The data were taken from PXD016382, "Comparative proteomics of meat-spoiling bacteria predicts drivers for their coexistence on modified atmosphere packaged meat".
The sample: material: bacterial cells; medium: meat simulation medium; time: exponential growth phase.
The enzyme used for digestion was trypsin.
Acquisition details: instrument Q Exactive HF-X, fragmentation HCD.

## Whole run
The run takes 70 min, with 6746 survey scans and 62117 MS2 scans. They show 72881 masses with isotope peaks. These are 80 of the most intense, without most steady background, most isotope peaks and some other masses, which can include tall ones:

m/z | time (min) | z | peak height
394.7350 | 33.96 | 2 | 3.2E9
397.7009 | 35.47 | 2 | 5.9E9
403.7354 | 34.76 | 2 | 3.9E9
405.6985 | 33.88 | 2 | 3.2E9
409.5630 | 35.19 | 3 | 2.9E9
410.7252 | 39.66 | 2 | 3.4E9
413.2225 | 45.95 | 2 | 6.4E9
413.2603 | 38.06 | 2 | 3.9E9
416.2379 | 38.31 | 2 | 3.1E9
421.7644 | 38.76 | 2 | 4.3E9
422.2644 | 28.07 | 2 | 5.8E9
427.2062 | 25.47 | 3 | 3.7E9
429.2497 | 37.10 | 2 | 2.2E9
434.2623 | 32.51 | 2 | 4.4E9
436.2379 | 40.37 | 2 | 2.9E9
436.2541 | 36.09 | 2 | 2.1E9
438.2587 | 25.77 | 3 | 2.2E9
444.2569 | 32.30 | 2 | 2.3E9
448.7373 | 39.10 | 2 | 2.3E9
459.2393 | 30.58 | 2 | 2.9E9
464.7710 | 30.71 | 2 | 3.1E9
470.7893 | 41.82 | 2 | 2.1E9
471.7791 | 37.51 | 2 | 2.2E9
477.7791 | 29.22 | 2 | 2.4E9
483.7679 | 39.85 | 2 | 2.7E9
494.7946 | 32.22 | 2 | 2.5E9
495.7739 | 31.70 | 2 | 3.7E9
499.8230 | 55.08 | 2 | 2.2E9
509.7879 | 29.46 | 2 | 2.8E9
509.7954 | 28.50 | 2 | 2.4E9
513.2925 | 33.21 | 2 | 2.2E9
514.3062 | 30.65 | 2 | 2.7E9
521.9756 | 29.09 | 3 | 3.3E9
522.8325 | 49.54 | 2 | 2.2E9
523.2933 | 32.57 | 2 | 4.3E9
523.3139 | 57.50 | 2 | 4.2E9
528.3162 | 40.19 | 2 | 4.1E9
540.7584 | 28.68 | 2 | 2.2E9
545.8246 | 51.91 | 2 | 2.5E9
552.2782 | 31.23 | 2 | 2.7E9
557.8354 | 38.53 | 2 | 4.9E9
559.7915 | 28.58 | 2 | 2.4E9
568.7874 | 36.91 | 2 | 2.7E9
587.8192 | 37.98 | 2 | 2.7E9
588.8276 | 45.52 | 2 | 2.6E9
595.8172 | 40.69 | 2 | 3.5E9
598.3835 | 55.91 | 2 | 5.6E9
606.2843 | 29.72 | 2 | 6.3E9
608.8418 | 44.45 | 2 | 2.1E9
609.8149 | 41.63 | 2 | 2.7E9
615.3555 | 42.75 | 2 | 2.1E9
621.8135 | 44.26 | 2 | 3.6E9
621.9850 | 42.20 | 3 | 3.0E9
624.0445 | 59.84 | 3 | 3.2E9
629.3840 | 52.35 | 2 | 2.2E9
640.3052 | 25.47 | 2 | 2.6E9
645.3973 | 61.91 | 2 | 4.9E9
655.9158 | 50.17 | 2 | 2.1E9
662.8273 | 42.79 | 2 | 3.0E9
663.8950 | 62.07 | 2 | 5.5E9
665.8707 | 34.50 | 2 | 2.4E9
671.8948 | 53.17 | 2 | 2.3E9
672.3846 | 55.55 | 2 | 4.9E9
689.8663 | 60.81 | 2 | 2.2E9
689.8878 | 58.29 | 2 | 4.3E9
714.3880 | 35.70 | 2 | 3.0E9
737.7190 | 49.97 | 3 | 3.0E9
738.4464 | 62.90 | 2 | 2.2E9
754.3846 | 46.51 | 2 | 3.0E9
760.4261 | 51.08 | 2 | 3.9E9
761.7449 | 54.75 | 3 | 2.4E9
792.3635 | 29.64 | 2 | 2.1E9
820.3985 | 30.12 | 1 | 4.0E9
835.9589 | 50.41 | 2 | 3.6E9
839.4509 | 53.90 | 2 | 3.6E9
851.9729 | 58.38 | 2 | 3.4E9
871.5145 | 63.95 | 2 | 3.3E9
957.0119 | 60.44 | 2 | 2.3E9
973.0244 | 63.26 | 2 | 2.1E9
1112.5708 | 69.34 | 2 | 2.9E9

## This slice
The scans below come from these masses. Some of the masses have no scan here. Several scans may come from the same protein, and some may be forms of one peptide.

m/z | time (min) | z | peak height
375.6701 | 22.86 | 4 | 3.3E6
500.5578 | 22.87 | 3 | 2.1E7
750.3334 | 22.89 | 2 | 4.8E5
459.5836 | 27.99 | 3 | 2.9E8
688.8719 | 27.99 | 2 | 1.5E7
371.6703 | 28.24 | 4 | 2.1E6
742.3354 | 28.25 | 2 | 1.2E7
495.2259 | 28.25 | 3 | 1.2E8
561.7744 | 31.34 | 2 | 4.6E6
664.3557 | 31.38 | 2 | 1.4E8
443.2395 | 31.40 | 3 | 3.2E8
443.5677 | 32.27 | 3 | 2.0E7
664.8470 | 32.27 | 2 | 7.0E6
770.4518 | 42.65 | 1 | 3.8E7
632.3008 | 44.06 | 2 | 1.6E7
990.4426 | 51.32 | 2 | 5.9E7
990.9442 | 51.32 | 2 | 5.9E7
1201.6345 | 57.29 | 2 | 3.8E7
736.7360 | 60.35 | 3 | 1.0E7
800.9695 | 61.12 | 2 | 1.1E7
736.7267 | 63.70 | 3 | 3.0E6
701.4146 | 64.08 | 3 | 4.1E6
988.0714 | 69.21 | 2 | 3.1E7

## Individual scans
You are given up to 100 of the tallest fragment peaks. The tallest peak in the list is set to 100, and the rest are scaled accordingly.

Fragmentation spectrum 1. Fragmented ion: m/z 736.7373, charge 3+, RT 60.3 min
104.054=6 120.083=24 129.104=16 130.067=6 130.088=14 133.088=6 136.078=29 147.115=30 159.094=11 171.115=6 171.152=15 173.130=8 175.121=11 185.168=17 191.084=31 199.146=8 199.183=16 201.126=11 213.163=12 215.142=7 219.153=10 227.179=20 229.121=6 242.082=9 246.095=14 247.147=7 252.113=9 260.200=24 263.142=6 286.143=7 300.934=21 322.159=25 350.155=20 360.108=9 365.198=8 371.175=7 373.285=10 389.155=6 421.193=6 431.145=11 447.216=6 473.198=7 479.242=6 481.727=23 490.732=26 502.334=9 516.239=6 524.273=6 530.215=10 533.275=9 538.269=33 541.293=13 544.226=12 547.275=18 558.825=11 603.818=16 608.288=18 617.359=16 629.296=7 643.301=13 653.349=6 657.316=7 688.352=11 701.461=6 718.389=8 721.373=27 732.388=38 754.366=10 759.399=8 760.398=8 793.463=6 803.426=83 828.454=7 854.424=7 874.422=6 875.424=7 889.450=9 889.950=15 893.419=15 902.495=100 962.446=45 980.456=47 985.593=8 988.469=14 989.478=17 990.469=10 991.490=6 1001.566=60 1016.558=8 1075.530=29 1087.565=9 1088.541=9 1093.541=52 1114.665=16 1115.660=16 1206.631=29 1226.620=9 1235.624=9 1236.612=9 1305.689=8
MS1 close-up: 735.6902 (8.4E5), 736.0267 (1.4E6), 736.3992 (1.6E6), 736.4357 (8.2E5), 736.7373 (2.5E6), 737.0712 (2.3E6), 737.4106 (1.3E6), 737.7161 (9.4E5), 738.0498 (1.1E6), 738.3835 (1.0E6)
Leading candidate: NHLNEIGDSLLVVADDEIIK picked at isotope +1
Match confidence: 99%
Next best: none
Ions assigned:
mz,ion
902.495,y8
803.426,y7
1001.566,y9
1093.541,b10
980.456,b9
962.446,b9-H2O
732.388,y6
538.269,b10-H2O(2+)
147.115,y1
1075.530,b10-H2O
1206.631,b11
721.373,b6
490.732,b9(2+)
260.200,y2
481.727,b9-H2O(2+)
227.179,int LL
608.288,b5
547.275,b10(2+)
185.168,int LV-CO
129.104,y1-H2O
603.818,b11(2+)
199.183,int LL-CO
617.359,y5
893.419,b8
171.152,int VV-CO
130.088,y1-NH3
213.163,int LV
431.145,int ADDE
201.126,int SL
373.285,y3
502.334,y4
252.113,b2
360.108,int DDE
199.146,int VV
173.130,int SL-CO
1305.689,b12
365.198,b3
473.198,int DDEI
286.143,int IGD
171.115,int IG
479.242,b4
447.216,b8(2+)
653.349,b12(2+)

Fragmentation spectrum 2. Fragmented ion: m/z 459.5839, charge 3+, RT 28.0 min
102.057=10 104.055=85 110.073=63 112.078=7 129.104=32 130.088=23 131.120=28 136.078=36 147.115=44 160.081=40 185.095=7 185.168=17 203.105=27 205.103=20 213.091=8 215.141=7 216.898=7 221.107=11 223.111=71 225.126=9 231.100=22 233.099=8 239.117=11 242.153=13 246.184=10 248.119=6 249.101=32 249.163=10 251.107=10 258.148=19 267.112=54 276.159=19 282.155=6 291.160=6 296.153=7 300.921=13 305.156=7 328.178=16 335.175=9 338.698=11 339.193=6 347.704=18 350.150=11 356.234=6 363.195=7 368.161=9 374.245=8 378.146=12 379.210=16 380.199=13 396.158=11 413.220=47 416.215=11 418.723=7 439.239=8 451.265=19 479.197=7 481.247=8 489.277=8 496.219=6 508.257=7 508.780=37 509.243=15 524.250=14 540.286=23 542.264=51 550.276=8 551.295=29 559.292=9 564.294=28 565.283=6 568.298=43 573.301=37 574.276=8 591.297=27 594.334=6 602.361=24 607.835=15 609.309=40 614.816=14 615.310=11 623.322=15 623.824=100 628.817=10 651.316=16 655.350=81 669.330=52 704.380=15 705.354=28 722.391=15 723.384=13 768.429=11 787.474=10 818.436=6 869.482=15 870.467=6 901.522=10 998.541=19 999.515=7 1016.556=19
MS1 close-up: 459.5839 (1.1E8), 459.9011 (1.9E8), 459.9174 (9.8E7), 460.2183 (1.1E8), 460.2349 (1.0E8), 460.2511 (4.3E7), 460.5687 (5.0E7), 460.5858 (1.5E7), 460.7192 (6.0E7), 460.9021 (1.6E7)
Leading candidate: LQHETILEHEK
Match confidence: 99%
Next best: none
Ions assigned:
mz,ion
655.350,y5
110.073,immonium H
542.264,y4
413.220,y3
147.115,y1
568.298,y9(2+)
609.309,b5
129.104,y1-H2O
551.295,b9(2+)
591.297,b5-H2O
130.088,y1-NH3
258.148,y2-H2O
276.159,y2
328.178,y5(2+)
379.210,b3
509.243,int LEHE
722.391,b6
623.322,y10-H2O(2+)
704.380,b6-H2O
869.482,y7
524.250,y4-H2O
242.153,b2
380.199,int LEH
378.146,int EHE-H2O
396.158,int EHE
768.429,y6
350.150,int HET-H2O
102.057,immonium E
225.126,b2-NH3
368.161,int HET
559.292,y9-H2O(2+)
481.247,int HETI
508.257,b4
305.156,b5(2+)
296.153,b5-H2O(2+)
496.219,int QHET
Likely co-fragmented peptide: MTEDNGKLDQVK, charge 3, m/z 459.90; its peaks: b2 233.099, y2 246.184, y3 374.245, y4 489.277, y5 602.361, y7 787.474, y8 901.522, y9 1016.556

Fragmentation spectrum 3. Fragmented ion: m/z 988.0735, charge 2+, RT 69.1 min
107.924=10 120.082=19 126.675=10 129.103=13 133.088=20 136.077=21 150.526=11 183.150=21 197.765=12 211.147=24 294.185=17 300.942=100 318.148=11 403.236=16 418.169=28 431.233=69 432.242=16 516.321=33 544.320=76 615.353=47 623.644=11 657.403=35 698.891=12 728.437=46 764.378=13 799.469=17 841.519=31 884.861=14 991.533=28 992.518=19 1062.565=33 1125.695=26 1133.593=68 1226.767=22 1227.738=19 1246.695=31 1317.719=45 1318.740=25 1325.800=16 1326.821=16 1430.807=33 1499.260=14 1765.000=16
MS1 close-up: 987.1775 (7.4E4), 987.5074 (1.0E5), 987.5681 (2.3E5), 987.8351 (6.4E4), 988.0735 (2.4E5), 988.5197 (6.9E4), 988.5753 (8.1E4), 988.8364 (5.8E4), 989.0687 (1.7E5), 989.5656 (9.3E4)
Leading candidate: IPYGIIAIAAGEGVQNLFK picked at isotope +1
Match confidence: 99%
Next best: none
Ions assigned:
mz,ion
544.320,b5
431.233,b4
1133.593,y11
615.353,int PYGIIA
728.437,b7
1317.719,y13
657.403,b6
1062.565,y10
1430.807,y14
516.321,a5
841.519,b8
1246.695,y12
991.533,y9
211.147,b2
136.077,immonium Y
183.150,a2
120.082,immonium F
294.185,y2
403.236,a4
129.103,y1-H2O
318.148,int PYG

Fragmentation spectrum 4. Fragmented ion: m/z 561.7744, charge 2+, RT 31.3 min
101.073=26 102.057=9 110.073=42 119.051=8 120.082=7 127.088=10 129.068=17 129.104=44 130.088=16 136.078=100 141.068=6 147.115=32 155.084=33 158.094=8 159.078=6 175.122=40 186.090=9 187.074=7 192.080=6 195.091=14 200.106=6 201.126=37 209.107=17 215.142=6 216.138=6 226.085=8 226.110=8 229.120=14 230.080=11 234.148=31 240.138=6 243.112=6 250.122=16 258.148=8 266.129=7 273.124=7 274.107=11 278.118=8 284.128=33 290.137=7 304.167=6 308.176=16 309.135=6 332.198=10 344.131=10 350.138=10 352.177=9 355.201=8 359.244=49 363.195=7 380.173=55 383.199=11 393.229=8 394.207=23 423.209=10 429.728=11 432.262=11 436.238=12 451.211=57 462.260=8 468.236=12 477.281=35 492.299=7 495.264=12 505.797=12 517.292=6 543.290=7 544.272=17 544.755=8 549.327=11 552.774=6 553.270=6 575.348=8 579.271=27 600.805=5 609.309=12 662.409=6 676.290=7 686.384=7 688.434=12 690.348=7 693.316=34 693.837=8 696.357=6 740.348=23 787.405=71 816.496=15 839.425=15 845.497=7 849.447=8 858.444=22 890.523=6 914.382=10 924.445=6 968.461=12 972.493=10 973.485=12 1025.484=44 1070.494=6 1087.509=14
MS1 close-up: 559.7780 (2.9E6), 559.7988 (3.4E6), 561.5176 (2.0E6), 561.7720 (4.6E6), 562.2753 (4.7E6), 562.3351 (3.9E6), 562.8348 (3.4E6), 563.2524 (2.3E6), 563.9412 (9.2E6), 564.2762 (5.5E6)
Leading candidate: PGEVMNYGQK
Match confidence: 99%
Next best: none
Ions assigned:
mz,ion
136.078,immonium Y
1025.484,y9
129.104,y1-H2O
155.084,b2
284.128,b3
147.115,y1
101.073,immonium Q
740.348,y6
130.088,y1-NH3
839.425,y7
609.309,y5
495.264,y4
968.461,y8
383.199,b4
332.198,y3
127.088,a2
102.057,immonium E
258.148,y2-NH3
355.201,a4
552.774,precursor-H2O(2+)

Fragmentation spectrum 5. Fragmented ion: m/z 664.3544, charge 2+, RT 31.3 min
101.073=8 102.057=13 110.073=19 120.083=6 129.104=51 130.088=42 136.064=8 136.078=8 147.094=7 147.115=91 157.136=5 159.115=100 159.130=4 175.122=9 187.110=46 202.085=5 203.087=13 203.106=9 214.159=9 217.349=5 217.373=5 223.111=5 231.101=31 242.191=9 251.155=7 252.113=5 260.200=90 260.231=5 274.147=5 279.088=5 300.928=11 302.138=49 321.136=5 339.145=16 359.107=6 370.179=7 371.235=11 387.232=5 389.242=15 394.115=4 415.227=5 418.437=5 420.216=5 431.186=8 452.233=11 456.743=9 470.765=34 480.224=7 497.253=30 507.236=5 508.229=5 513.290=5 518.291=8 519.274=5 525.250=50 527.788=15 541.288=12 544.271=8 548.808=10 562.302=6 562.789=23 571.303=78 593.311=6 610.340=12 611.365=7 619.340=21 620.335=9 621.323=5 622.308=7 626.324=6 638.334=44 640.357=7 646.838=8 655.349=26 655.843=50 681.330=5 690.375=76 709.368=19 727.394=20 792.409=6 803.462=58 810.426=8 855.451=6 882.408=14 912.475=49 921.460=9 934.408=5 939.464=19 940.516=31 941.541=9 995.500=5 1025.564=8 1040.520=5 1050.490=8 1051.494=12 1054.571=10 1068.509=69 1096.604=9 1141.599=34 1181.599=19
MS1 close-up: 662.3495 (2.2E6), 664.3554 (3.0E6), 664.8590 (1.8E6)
Leading candidate: SVSNHIATEEIK
Match confidence: 99%
Next best: none
Ions assigned:
mz,ion
159.115,a2
147.115,y1
260.200,y2
571.303,y10(2+)
690.375,y6
1068.509,b10
803.462,y7
129.104,y1-H2O
525.250,b5
655.843,precursor-NH3(2+)
302.138,int ATE
187.110,b2
638.334,b6
130.088,y1-NH3
1141.599,y10
470.765,y8(2+)
231.101,int TE
940.516,y8
497.253,a5
655.349,precursor-H2O(2+)
562.789,y10-NH3(2+)
619.340,y5
709.368,b7
1181.599,b11
939.464,b9
110.073,immonium H
339.145,int SNH
389.242,y3
527.788,y9(2+)
102.057,immonium E
610.340,a6
1051.494,b10-NH3
371.235,y3-H2O
452.233,int SNHI
1054.571,y9
242.191,y2-H2O
203.106,int TE-CO
921.460,b9-H2O
431.186,int ATEE
1050.490,b10-H2O
518.291,y4
810.426,b8
251.155,int HI
370.179,b4-H2O
562.302,y10-H2O(2+)
792.409,b8-H2O
507.236,b5-H2O
415.227,int IATE
274.147,b3
1040.520,a10
202.085,int SN
252.113,int NH
519.274,y9-NH3(2+)
321.136,int SNH-H2O

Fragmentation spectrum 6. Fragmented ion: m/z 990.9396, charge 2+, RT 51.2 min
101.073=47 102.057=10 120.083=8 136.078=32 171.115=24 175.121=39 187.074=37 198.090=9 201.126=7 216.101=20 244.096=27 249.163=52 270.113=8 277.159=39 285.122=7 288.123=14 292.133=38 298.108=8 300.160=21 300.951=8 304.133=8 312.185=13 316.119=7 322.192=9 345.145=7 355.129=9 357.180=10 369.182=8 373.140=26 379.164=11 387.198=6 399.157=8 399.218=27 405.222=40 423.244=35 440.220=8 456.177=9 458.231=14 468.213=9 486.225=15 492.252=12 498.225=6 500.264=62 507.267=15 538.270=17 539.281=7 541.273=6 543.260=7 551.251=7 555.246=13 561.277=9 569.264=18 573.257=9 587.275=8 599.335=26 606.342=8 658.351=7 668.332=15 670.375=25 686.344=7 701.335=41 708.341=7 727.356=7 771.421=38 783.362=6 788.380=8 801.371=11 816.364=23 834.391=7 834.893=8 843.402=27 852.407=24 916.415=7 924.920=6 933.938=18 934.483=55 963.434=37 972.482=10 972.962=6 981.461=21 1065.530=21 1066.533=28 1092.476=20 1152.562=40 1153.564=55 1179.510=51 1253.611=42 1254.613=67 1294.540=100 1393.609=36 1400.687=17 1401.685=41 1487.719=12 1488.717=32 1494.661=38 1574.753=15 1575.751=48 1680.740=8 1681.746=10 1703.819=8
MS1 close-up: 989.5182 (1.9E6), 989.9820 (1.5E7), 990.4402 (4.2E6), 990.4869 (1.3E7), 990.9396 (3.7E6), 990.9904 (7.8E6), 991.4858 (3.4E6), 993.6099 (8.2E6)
Leading candidate: IGEGETVDSEFDYDTFR picked at isotope +1
Match confidence: 99%
Next best: none
Ions assigned:
mz,ion
1294.540,y10
1179.510,y9
701.335,y5
175.121,y1
1494.661,y12
963.434,y7
1393.609,y11
423.244,y3
136.078,immonium Y
244.096,int GEG
373.140,int GEGE
171.115,b2
816.364,y6
300.160,b3
1092.476,y8
569.264,b6-H2O
538.270,y4
486.225,b5
668.332,b7-H2O
288.123,int GET
458.231,a5
801.371,b8
357.180,b4
102.057,immonium E
1681.746,y14 iso1
322.192,y2
468.213,b5-H2O
298.108,int EGE-H2O
1680.740,y14
120.083,immonium F
587.275,b6
270.113,int GET-H2O
686.344,b7
316.119,int EGE
658.351,a7
783.362,b8-H2O

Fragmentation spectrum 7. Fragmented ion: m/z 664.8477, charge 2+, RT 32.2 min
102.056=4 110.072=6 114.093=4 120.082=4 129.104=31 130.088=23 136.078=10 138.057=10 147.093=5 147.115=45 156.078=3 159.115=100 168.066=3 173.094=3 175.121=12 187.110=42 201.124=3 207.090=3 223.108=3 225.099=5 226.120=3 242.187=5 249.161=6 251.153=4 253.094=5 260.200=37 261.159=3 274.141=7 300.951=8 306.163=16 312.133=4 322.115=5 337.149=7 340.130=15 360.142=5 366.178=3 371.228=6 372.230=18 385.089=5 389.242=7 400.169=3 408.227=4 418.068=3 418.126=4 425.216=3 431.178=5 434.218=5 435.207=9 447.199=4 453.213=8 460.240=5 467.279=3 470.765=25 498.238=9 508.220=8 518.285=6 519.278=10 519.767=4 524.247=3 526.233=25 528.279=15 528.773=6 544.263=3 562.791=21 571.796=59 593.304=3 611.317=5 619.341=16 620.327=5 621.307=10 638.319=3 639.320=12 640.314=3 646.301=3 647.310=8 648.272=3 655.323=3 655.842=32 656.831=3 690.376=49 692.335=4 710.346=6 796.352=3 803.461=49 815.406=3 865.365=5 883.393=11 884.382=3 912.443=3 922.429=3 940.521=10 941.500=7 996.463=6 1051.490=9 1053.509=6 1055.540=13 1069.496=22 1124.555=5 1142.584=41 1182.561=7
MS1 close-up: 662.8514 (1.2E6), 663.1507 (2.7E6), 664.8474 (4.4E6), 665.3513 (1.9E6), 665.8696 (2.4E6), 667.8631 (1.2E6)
Relative to scan 5, this peptide measures about 0.99 Da heavier. Recurring here: that scan's y2, y3, y4, y5, y6, y7, y8 and y8(2+). Moved by the same mass, divided by the ion's charge: that scan's b5 to 526.233, b6 to 639.320, b10 to 1069.496, y9(2+) to 528.279, y10 to 1142.584.
Leading candidate: SVSN[Deamidated]HIATEEIK
Match confidence: 99%
Next best: none
Ions assigned:
mz,ion
159.115,a2
571.796,y10(2+)
690.376,y6
803.461,y7
147.115,y1
187.110,b2
1142.584,y10
260.200,y2
655.842,precursor-H2O(2+)
129.104,y1-H2O
470.765,y8(2+)
526.233,b5
130.088,y1-NH3
1069.496,b10
562.791,y10-H2O(2+)
619.341,y5
340.130,int SN[Deamidated]H
528.279,y9(2+)
639.320,b6
519.278,y9-H2O(2+)
940.521,y8
621.307,b6-H2O
498.238,a5
1051.490,b10-H2O
453.213,int SN[Deamidated]HI
508.220,b5-H2O
389.242,y3
274.141,b3
110.072,immonium H
518.285,y4
253.094,int N[Deamidated]H
225.099,int N[Deamidated]H-CO
360.142,int TEE
242.187,y2-H2O
519.767,y9-NH3(2+)
102.056,immonium E
251.153,int HI
173.094,int AT

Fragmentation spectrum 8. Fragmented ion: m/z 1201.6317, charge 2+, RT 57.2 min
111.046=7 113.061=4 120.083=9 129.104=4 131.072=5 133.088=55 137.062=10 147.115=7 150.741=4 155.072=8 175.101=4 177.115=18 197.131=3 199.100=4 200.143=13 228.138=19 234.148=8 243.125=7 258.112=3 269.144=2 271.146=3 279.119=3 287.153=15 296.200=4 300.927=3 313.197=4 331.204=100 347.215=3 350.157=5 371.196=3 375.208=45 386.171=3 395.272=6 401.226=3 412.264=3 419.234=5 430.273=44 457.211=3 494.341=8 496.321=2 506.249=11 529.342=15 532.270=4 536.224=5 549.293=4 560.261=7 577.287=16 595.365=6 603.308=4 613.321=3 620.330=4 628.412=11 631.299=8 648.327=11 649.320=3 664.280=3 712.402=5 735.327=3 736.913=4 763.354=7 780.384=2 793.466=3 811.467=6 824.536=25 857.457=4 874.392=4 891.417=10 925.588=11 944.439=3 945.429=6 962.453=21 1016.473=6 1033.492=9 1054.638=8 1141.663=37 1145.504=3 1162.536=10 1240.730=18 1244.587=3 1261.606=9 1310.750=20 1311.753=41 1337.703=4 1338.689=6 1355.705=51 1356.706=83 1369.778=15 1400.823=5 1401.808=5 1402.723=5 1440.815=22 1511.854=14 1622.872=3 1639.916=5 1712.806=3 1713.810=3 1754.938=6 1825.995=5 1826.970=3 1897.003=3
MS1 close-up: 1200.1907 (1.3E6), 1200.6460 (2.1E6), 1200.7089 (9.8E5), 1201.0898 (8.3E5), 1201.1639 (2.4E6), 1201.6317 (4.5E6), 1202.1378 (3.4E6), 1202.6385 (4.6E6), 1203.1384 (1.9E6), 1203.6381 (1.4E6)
Leading candidate: NIFMAADQAAEVSETPVVVVPSK
Match confidence: 99%
Next best: none
Ions assigned:
mz,ion
331.204,y3
375.208,b3
430.273,y4
1141.663,y11
824.536,y8
1440.815,y14
962.453,b9
228.138,b2
1240.730,y12
577.287,b5
1369.778,y13
529.342,y5
1511.854,y15
200.143,a2
506.249,b4
648.327,b6
628.412,y6
925.588,y9
1162.536,b11
891.417,b8
1033.492,b10
120.083,immonium F
1261.606,b12
234.148,y2
1054.638,y10
494.341,int PVVVV
631.299,b6-NH3
560.261,b5-NH3
147.115,y1
763.354,b7
395.272,int PVVV
1754.938,y17
945.429,b9-NH3
1016.473,b10-NH3
350.157,int FMA
712.402,y14-NH3(2+)
1639.916,y16
1825.995,y18
129.104,y1-H2O
874.392,b8-NH3
296.200,int PVV
549.293,a5
620.330,a6
386.171,int AADQ
944.439,b9-H2O
279.119,int FM
1145.504,b11-NH3
258.112,int AAD
197.131,int PV
371.196,int AAEV
1244.587,b12-NH3
1897.003,y19
412.264,y4-H2O
271.146,int QAA
347.215,a3

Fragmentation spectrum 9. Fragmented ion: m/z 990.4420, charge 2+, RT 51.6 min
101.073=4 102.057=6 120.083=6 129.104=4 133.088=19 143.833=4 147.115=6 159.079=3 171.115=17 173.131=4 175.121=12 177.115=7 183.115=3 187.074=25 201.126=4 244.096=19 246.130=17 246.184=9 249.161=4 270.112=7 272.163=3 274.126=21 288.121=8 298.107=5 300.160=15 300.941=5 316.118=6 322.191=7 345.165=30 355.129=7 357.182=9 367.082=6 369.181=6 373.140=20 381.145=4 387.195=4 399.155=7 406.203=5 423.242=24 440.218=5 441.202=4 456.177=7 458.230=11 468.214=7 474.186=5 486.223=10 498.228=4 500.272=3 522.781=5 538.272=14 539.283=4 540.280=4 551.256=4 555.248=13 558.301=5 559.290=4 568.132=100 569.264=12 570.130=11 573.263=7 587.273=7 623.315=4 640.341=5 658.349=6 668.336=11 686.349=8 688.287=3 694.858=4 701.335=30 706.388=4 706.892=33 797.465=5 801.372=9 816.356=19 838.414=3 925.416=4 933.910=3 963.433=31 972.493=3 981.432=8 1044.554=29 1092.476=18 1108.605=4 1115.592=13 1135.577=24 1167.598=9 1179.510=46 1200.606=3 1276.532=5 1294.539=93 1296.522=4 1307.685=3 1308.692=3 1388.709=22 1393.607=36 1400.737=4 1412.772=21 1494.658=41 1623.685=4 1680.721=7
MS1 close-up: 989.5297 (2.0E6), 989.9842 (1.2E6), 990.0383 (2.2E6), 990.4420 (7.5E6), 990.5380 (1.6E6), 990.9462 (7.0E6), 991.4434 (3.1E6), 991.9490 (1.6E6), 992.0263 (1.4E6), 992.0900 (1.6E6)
Leading candidate: IGEGETVDSEFDYDTFR
Match confidence: 99%
Next best: none
Ions assigned:
mz,ion
1294.539,y10
1179.510,y9
1494.658,y12
1393.607,y11
963.433,y7
701.335,y5
187.074,int GE
423.242,y3
373.140,int GEGE
816.356,y6
244.096,int GEG
1092.476,y8
171.115,b2
300.160,b3
538.272,y4
175.121,y1
569.264,b6-H2O
458.230,a5
668.336,b7-H2O
486.223,b5
801.372,b8
357.182,b4
981.432,precursor-H2O(2+)
288.121,int GET
686.349,b7
1680.721,y14
468.214,b5-H2O
322.191,y2
270.112,int GET-H2O
587.273,b6
658.349,a7
102.057,immonium E
316.118,int EGE
120.083,immonium F
298.107,int EGE-H2O
1276.532,y10-H2O
201.126,int TV
387.195,int GETV
173.131,int TV-CO
183.115,int TV-H2O
272.163,a3
159.079,int GE-CO

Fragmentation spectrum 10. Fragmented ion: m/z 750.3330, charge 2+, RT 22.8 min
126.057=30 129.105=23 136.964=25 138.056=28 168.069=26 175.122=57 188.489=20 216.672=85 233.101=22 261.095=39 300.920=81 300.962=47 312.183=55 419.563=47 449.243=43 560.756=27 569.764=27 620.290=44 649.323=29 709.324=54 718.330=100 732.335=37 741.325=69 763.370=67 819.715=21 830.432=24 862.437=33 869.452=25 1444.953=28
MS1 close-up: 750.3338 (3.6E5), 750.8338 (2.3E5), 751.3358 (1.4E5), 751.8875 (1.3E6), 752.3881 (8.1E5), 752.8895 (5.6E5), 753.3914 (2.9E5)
Leading candidate: EMTEM[Oxidation]VNAEHHR
Match confidence: 99%
Next best: none
Ions assigned:
mz,ion
718.330,precursor-CH4SO(2+)
741.325,precursor-H2O(2+)
763.370,y6
175.122,y1
312.183,y2
620.290,y10(2+)
449.243,y3
261.095,b2
862.437,y7
649.323,y5
569.764,y9(2+)
560.756,y9-H2O(2+)
233.101,a2

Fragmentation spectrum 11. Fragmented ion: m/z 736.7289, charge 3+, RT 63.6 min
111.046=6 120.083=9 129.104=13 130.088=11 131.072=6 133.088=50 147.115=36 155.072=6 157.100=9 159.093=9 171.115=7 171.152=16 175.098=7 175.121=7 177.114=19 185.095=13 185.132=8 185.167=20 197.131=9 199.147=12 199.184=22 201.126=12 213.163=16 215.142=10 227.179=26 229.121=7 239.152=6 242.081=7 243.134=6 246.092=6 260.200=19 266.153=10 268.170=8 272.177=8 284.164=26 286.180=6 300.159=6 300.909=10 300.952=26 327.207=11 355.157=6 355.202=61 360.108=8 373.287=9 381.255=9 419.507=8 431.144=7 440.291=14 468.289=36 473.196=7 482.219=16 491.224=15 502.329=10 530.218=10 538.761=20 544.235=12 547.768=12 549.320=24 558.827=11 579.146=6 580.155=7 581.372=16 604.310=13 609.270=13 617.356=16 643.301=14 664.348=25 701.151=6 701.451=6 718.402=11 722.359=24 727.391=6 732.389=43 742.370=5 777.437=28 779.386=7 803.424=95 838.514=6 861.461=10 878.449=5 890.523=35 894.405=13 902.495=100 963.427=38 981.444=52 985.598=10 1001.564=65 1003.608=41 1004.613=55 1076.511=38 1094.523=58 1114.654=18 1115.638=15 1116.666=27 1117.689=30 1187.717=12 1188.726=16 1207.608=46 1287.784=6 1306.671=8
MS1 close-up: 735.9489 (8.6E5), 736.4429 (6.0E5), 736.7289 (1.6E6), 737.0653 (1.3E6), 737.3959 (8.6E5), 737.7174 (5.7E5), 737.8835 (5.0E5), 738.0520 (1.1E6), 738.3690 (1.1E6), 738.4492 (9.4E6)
Leading candidate: N[Deamidated]HLNEIGDSLLVVADDEIIK
Match confidence: 75%
Next best: NHLN[Deamidated]EIGDSLLVVADDEIIK, probability 20%
Ions assigned under the best match:
mz,ion
902.495,y8
803.424,y7
1001.564,y9
1094.523,b10
981.444,b9
1207.608,b11
732.389,y6
963.427,b9-H2O
1076.511,b10-H2O
147.115,y1
227.179,int LL
722.359,b6
549.320,y10-NH3(2+)
199.184,int LL-CO
538.761,b10-H2O(2+)
185.167,int LV-CO
260.200,y2
1114.654,y10
171.152,int VV-CO
482.219,b9-H2O(2+)
617.356,y5
213.163,int LV
491.224,b9(2+)
604.310,b11(2+)
129.104,y1-H2O
894.405,b8
609.270,b5
201.126,int SL
199.147,int VV
547.768,b10(2+)
130.088,y1-NH3
502.329,y4
373.287,y3
1306.671,b12
360.108,int DDE
779.386,b7
171.115,int IG
473.196,int DDEI
431.144,int ADDE
300.159,int EIG

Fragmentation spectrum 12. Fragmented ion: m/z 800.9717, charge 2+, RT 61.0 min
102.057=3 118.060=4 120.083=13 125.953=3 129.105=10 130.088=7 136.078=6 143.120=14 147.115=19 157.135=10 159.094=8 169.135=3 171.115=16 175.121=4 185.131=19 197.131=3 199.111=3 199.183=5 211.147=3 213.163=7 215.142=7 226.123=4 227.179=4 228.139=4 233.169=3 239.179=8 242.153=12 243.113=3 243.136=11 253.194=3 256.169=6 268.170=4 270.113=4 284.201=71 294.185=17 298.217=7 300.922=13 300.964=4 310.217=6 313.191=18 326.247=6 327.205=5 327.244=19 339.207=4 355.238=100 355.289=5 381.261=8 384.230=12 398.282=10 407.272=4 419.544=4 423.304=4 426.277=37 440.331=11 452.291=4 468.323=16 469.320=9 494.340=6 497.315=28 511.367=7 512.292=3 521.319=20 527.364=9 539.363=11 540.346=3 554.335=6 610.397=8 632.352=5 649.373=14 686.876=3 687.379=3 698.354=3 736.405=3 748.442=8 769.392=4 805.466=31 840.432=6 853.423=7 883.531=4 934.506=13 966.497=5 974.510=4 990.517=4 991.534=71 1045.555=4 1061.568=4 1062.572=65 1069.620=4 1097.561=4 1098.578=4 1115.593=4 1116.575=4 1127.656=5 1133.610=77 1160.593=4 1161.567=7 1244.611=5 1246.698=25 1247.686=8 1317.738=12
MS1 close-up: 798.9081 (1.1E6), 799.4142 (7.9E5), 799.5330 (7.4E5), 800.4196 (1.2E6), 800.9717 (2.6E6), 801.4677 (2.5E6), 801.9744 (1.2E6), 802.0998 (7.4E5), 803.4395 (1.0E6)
Leading candidate: GIIAIAAGEGVQNLFK
Match confidence: 99%
Next best: none
Ions assigned:
mz,ion
355.238,b4
1133.610,y11
991.534,y9
284.201,b3
1062.572,y10
805.466,y7
1246.698,y12
521.319,y4
185.131,int IA
147.115,y1
327.244,a4
313.191,int IAAG
294.185,y2
171.115,b2
468.323,b5
649.373,y5
143.120,a2
934.506,y8
120.083,immonium F
1317.738,y13
539.363,b6
440.331,a5
129.105,y1-H2O
157.135,int IA-CO
610.397,b7
748.442,y6
130.088,y1-NH3
511.367,a6
298.217,int IIA
256.169,int AIA
199.183,int II-CO
327.205,int AIAA
632.352,y5-NH3
228.139,int VQ
227.179,int II
407.272,y3
1115.593,y11-H2O
1116.575,y11-NH3
1045.555,y10-NH3
974.510,y9-NH3
102.057,immonium E
243.113,int QN

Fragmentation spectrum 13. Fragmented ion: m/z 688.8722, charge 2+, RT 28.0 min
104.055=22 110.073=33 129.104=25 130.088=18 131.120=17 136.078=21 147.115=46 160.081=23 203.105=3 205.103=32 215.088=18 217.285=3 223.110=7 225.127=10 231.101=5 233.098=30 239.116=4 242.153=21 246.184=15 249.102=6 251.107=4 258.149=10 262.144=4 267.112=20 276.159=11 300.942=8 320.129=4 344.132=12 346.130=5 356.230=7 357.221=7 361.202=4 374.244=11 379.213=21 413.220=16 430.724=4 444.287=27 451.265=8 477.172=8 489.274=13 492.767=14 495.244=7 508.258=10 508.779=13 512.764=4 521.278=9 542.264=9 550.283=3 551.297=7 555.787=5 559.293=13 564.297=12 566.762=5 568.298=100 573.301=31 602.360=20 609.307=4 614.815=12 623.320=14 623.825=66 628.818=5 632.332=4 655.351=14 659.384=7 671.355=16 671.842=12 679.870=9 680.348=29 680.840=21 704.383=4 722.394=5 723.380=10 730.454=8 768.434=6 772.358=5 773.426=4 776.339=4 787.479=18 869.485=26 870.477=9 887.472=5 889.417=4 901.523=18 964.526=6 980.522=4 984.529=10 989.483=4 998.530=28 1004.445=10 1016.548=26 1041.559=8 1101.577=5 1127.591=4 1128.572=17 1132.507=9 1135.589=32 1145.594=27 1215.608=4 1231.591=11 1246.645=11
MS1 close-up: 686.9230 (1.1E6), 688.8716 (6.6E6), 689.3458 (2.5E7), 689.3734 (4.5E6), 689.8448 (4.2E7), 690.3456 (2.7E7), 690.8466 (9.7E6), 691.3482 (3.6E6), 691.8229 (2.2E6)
Same neutral mass as scan 2, at another charge and at about the same time. Recurring here: scan 2's y1, y2, y3, y4, y5, y6, y7 and y9(2+).
Leading candidate: LQHETILEHEK
Match confidence: 99%
Next best: none
Ions assigned:
mz,ion
568.298,y9(2+)
147.115,y1
110.073,immonium H
1135.589,y9
998.530,y8
869.485,y7
129.104,y1-H2O
379.213,b3
242.153,b2
130.088,y1-NH3
413.220,y3
655.351,y5
623.320,y10-H2O(2+)
559.293,y9-H2O(2+)
276.159,y2
225.127,b2-NH3
508.258,b4
258.149,y2-H2O
542.264,y4
679.870,precursor-H2O(2+)
551.297,b9(2+)
964.526,b8
768.434,y6
722.394,b6
1101.577,b9
632.332,y10(2+)
704.383,b6-H2O
609.307,b5
980.522,y8-H2O
361.202,b3-H2O
Likely co-fragmented peptide: YSSGPNNSQPSIK, charge 2, m/z 689.84; its peaks: b2 251.107, y4 444.287, y6 659.384, y7 773.426, y8 887.472, y9 984.529, y11 1128.572, y12 1215.608

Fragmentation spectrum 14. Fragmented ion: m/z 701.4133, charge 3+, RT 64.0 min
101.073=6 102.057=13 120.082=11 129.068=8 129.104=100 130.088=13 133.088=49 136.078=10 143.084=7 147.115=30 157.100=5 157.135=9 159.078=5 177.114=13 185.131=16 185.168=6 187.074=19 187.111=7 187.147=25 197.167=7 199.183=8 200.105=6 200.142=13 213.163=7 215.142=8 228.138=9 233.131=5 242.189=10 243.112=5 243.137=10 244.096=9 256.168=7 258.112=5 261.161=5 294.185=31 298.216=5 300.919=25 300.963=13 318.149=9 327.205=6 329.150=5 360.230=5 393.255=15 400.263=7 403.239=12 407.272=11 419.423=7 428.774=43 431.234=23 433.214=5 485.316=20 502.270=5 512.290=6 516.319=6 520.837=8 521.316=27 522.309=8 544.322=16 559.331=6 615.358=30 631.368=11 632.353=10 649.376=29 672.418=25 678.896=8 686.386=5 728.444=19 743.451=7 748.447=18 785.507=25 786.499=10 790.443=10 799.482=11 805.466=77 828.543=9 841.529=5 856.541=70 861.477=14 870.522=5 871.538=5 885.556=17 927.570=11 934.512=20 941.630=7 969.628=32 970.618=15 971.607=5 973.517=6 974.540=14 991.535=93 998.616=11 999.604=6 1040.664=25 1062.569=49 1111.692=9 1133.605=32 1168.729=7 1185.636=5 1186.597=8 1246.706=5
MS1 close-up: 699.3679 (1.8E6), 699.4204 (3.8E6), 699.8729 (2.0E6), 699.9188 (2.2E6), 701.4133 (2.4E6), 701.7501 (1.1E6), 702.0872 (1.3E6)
Compared with scan 12, the neutral mass is about 501.29 Da heavier. Recurring here: scan 12's y5, y6, y7, y8, y9, y10, y11 and y12. Moved by the same mass: scan 12's b2 to 672.418 (b6 here), b3 to 785.507 (b7 here), b4 to 856.541 (b8 here), b5 to 969.628 (b9 here), b6 to 1040.664 (b10 here).
Leading candidate: KIPYGIIAIAAGEGVQNLFK
Match confidence: 99%
Next best: none
Ions assigned:
mz,ion
129.104,y1-H2O
991.535,y9
805.466,y7
856.541,b8
1062.569,y10
428.774,b8(2+)
1133.605,y11
969.628,b9
294.185,y2
615.358,int PYGIIA
147.115,y1
649.376,y5
521.316,y4
672.418,b6
1040.664,b10
785.507,b7
431.234,int IPYG
934.512,y8
485.316,b9(2+)
187.074,int GE
748.447,y6
544.322,int PYGII
185.131,int IA
393.255,b7(2+)
130.088,y1-NH3
200.142,int VQ-CO
102.057,immonium E
403.239,y7(2+)
120.082,immonium F
407.272,y3
632.353,y5-NH3
136.078,immonium Y
242.189,b2
244.096,int GEG
318.149,int PYG
157.135,int IA-CO
228.138,int VQ
1111.692,b11
828.543,a8
520.837,b10(2+)
129.068,int AG
256.168,int AIA
941.630,a9
1168.729,b12
143.084,int AA
200.105,int AAG
327.205,int AIAA
559.331,b5
101.073,immonium Q
973.517,y9-H2O
298.216,int IIA
1246.706,y12
159.078,int GE-CO
243.112,int QN
329.150,int AAGE
258.112,int AGE
261.161,y4(2+)
157.100,int GV

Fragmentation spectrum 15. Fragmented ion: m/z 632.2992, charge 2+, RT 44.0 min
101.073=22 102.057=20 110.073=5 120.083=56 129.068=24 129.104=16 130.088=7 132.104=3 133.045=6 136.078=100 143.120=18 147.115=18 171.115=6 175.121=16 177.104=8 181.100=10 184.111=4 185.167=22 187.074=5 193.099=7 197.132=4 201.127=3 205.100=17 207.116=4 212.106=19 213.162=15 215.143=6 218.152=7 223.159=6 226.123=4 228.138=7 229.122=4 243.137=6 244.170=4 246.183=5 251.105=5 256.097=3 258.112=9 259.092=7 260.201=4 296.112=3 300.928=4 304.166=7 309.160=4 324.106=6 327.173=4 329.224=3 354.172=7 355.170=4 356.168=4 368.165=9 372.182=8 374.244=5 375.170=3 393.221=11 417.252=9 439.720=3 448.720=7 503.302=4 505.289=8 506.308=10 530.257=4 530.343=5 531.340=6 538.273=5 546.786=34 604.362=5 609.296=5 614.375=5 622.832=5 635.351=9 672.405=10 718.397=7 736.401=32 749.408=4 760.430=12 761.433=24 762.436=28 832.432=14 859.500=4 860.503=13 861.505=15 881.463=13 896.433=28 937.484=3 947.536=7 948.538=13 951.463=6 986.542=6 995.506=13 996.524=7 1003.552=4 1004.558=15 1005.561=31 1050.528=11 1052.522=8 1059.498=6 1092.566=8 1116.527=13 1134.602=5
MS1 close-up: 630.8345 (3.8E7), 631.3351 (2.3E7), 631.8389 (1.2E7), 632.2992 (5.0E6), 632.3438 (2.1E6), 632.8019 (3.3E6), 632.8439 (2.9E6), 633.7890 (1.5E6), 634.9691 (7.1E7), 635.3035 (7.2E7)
Leading candidate: FGYC[Carbamidomethyl]TEIM[Oxidation]VK
Match confidence: 99%
Next best: none
Ions assigned:
mz,ion
136.078,immonium Y
120.083,immonium F
736.401,y6
896.433,y7
102.057,immonium E
147.115,y1
205.100,b2
129.104,y1-H2O
832.432,y7-CH4SO
1116.527,y9
393.221,y3
506.308,y4
672.405,y6-CH4SO
635.351,y5
368.165,b3
177.104,a2
1052.522,y9-CH4SO
448.720,y7(2+)
130.088,y1-NH3
133.045,immonium C(cam)
1059.498,y8
246.183,y2
530.257,y8(2+)
329.224,y3-CH4SO
439.720,y7-H2O(2+)
Likely co-fragmented peptide: AVPNYNVMGVAK, charge 2, m/z 631.84; its peaks: b2 171.115, y2 218.152, y4 374.244, y5 505.289, y7 718.397, y8 881.463, y9 995.506, y10 1092.566

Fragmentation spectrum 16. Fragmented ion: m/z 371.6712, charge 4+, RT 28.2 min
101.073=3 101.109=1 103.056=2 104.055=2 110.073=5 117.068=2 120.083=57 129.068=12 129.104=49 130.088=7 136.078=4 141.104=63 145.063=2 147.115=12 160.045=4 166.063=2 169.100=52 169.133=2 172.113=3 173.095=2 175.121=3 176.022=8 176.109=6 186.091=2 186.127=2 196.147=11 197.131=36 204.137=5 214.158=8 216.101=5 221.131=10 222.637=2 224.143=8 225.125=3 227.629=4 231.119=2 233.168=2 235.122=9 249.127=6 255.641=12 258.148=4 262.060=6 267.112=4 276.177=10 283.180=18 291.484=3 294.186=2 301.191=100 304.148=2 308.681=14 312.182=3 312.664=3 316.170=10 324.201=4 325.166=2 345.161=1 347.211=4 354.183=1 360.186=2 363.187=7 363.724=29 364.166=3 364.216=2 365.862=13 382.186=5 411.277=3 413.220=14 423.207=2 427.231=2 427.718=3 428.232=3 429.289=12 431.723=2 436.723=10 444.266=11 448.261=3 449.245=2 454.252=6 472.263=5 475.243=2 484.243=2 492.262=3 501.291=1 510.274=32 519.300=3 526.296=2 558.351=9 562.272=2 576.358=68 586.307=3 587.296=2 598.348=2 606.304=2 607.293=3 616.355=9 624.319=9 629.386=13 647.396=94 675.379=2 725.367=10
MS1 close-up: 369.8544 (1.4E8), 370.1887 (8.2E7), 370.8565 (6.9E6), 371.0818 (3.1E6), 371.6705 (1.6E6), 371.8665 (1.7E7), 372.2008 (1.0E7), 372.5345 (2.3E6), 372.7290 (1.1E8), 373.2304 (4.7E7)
Relative to scan 10, the neutral mass is about 16.00 Da lighter. Recurring here: that scan's y1, y2 and y3.
Leading candidate: EMTEMVNAEHHR
Match confidence: 90%
Next best: none
Ions assigned:
mz,ion
110.073,immonium H
382.186,y6(2+)
175.121,y1
225.125,y3(2+)
312.182,y2
104.055,immonium M
423.207,y7-NH3(2+)
325.166,y5(2+)
449.245,y3
431.723,y7(2+)
Likely co-fragmented peptide: QIFTNPHEK, charge 3, m/z 371.87; its peaks: y1 147.115, y3 413.220, y4 510.274, y5 624.319, y6 725.367

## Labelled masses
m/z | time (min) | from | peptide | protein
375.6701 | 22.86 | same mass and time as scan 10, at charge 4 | EMTEM[Oxidation]VNAEHHR | DhaL domain-containing protein (A0A2R8A0M3)
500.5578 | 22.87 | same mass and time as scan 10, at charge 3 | EMTEM[Oxidation]VNAEHHR | DhaL domain-containing protein (A0A2R8A0M3)
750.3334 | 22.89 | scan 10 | EMTEM[Oxidation]VNAEHHR | DhaL domain-containing protein (A0A2R8A0M3)
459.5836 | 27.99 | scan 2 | LQHETILEHEK | DhaL domain-containing protein (A0A2R8A0M3)
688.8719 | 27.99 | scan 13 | LQHETILEHEK | DhaL domain-containing protein (A0A2R8A0M3)
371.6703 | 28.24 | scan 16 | EMTEMVNAEHHR | DhaL domain-containing protein (A0A2R8A0M3)
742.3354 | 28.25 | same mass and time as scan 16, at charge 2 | EMTEMVNAEHHR | DhaL domain-containing protein (A0A2R8A0M3)
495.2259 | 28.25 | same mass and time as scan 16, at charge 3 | EMTEMVNAEHHR | DhaL domain-containing protein (A0A2R8A0M3)
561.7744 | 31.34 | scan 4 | PGEVMNYGQK | DhaL domain-containing protein (A0A2R8A0M3)
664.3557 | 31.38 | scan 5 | SVSNHIATEEIK | DhaL domain-containing protein (A0A2R8A0M3)
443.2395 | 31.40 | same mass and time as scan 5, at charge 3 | SVSNHIATEEIK | DhaL domain-containing protein (A0A2R8A0M3)
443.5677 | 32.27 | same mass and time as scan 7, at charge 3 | SVSN[Deamidated]HIATEEIK | DhaL domain-containing protein (A0A2R8A0M3)
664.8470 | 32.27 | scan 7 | SVSN[Deamidated]HIATEEIK | DhaL domain-containing protein (A0A2R8A0M3)
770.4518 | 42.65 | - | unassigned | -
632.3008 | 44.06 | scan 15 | FGYC[Carbamidomethyl]TEIM[Oxidation]VK | DhaL domain-containing protein (A0A2R8A0M3)
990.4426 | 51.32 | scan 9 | IGEGETVDSEFDYDTFR | DhaL domain-containing protein (A0A2R8A0M3)
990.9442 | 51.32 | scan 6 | IGEGETVDSEFDYDTFR picked at isotope +1 | DhaL domain-containing protein (A0A2R8A0M3)
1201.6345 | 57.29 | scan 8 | NIFMAADQAAEVSETPVVVVPSK | DhaL domain-containing protein (A0A2R8A0M3)
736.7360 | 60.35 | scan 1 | NHLNEIGDSLLVVADDEIIK picked at isotope +1 | DhaL domain-containing protein (A0A2R8A0M3)
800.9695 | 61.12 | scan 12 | GIIAIAAGEGVQNLFK | DhaL domain-containing protein (A0A2R8A0M3)
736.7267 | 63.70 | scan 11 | N[Deamidated]HLNEIGDSLLVVADDEIIK (site uncertain) | DhaL domain-containing protein (A0A2R8A0M3)
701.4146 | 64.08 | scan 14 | KIPYGIIAIAAGEGVQNLFK | DhaL domain-containing protein (A0A2R8A0M3)
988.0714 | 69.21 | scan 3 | IPYGIIAIAAGEGVQNLFK picked at isotope +1 | DhaL domain-containing protein (A0A2R8A0M3)

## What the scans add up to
- Scans 1, 2, 3, 4, 5, 6, 7, 8, 9, 10, 11, 12, 13, 14, 15 and 16: 11 peptides of DhaL domain-containing protein (CKN69_10815, A0A2R8A0M3). These scans cover residues 219-289, 297-306, 320-330, 339-358 and 399-421 of its 557 residues.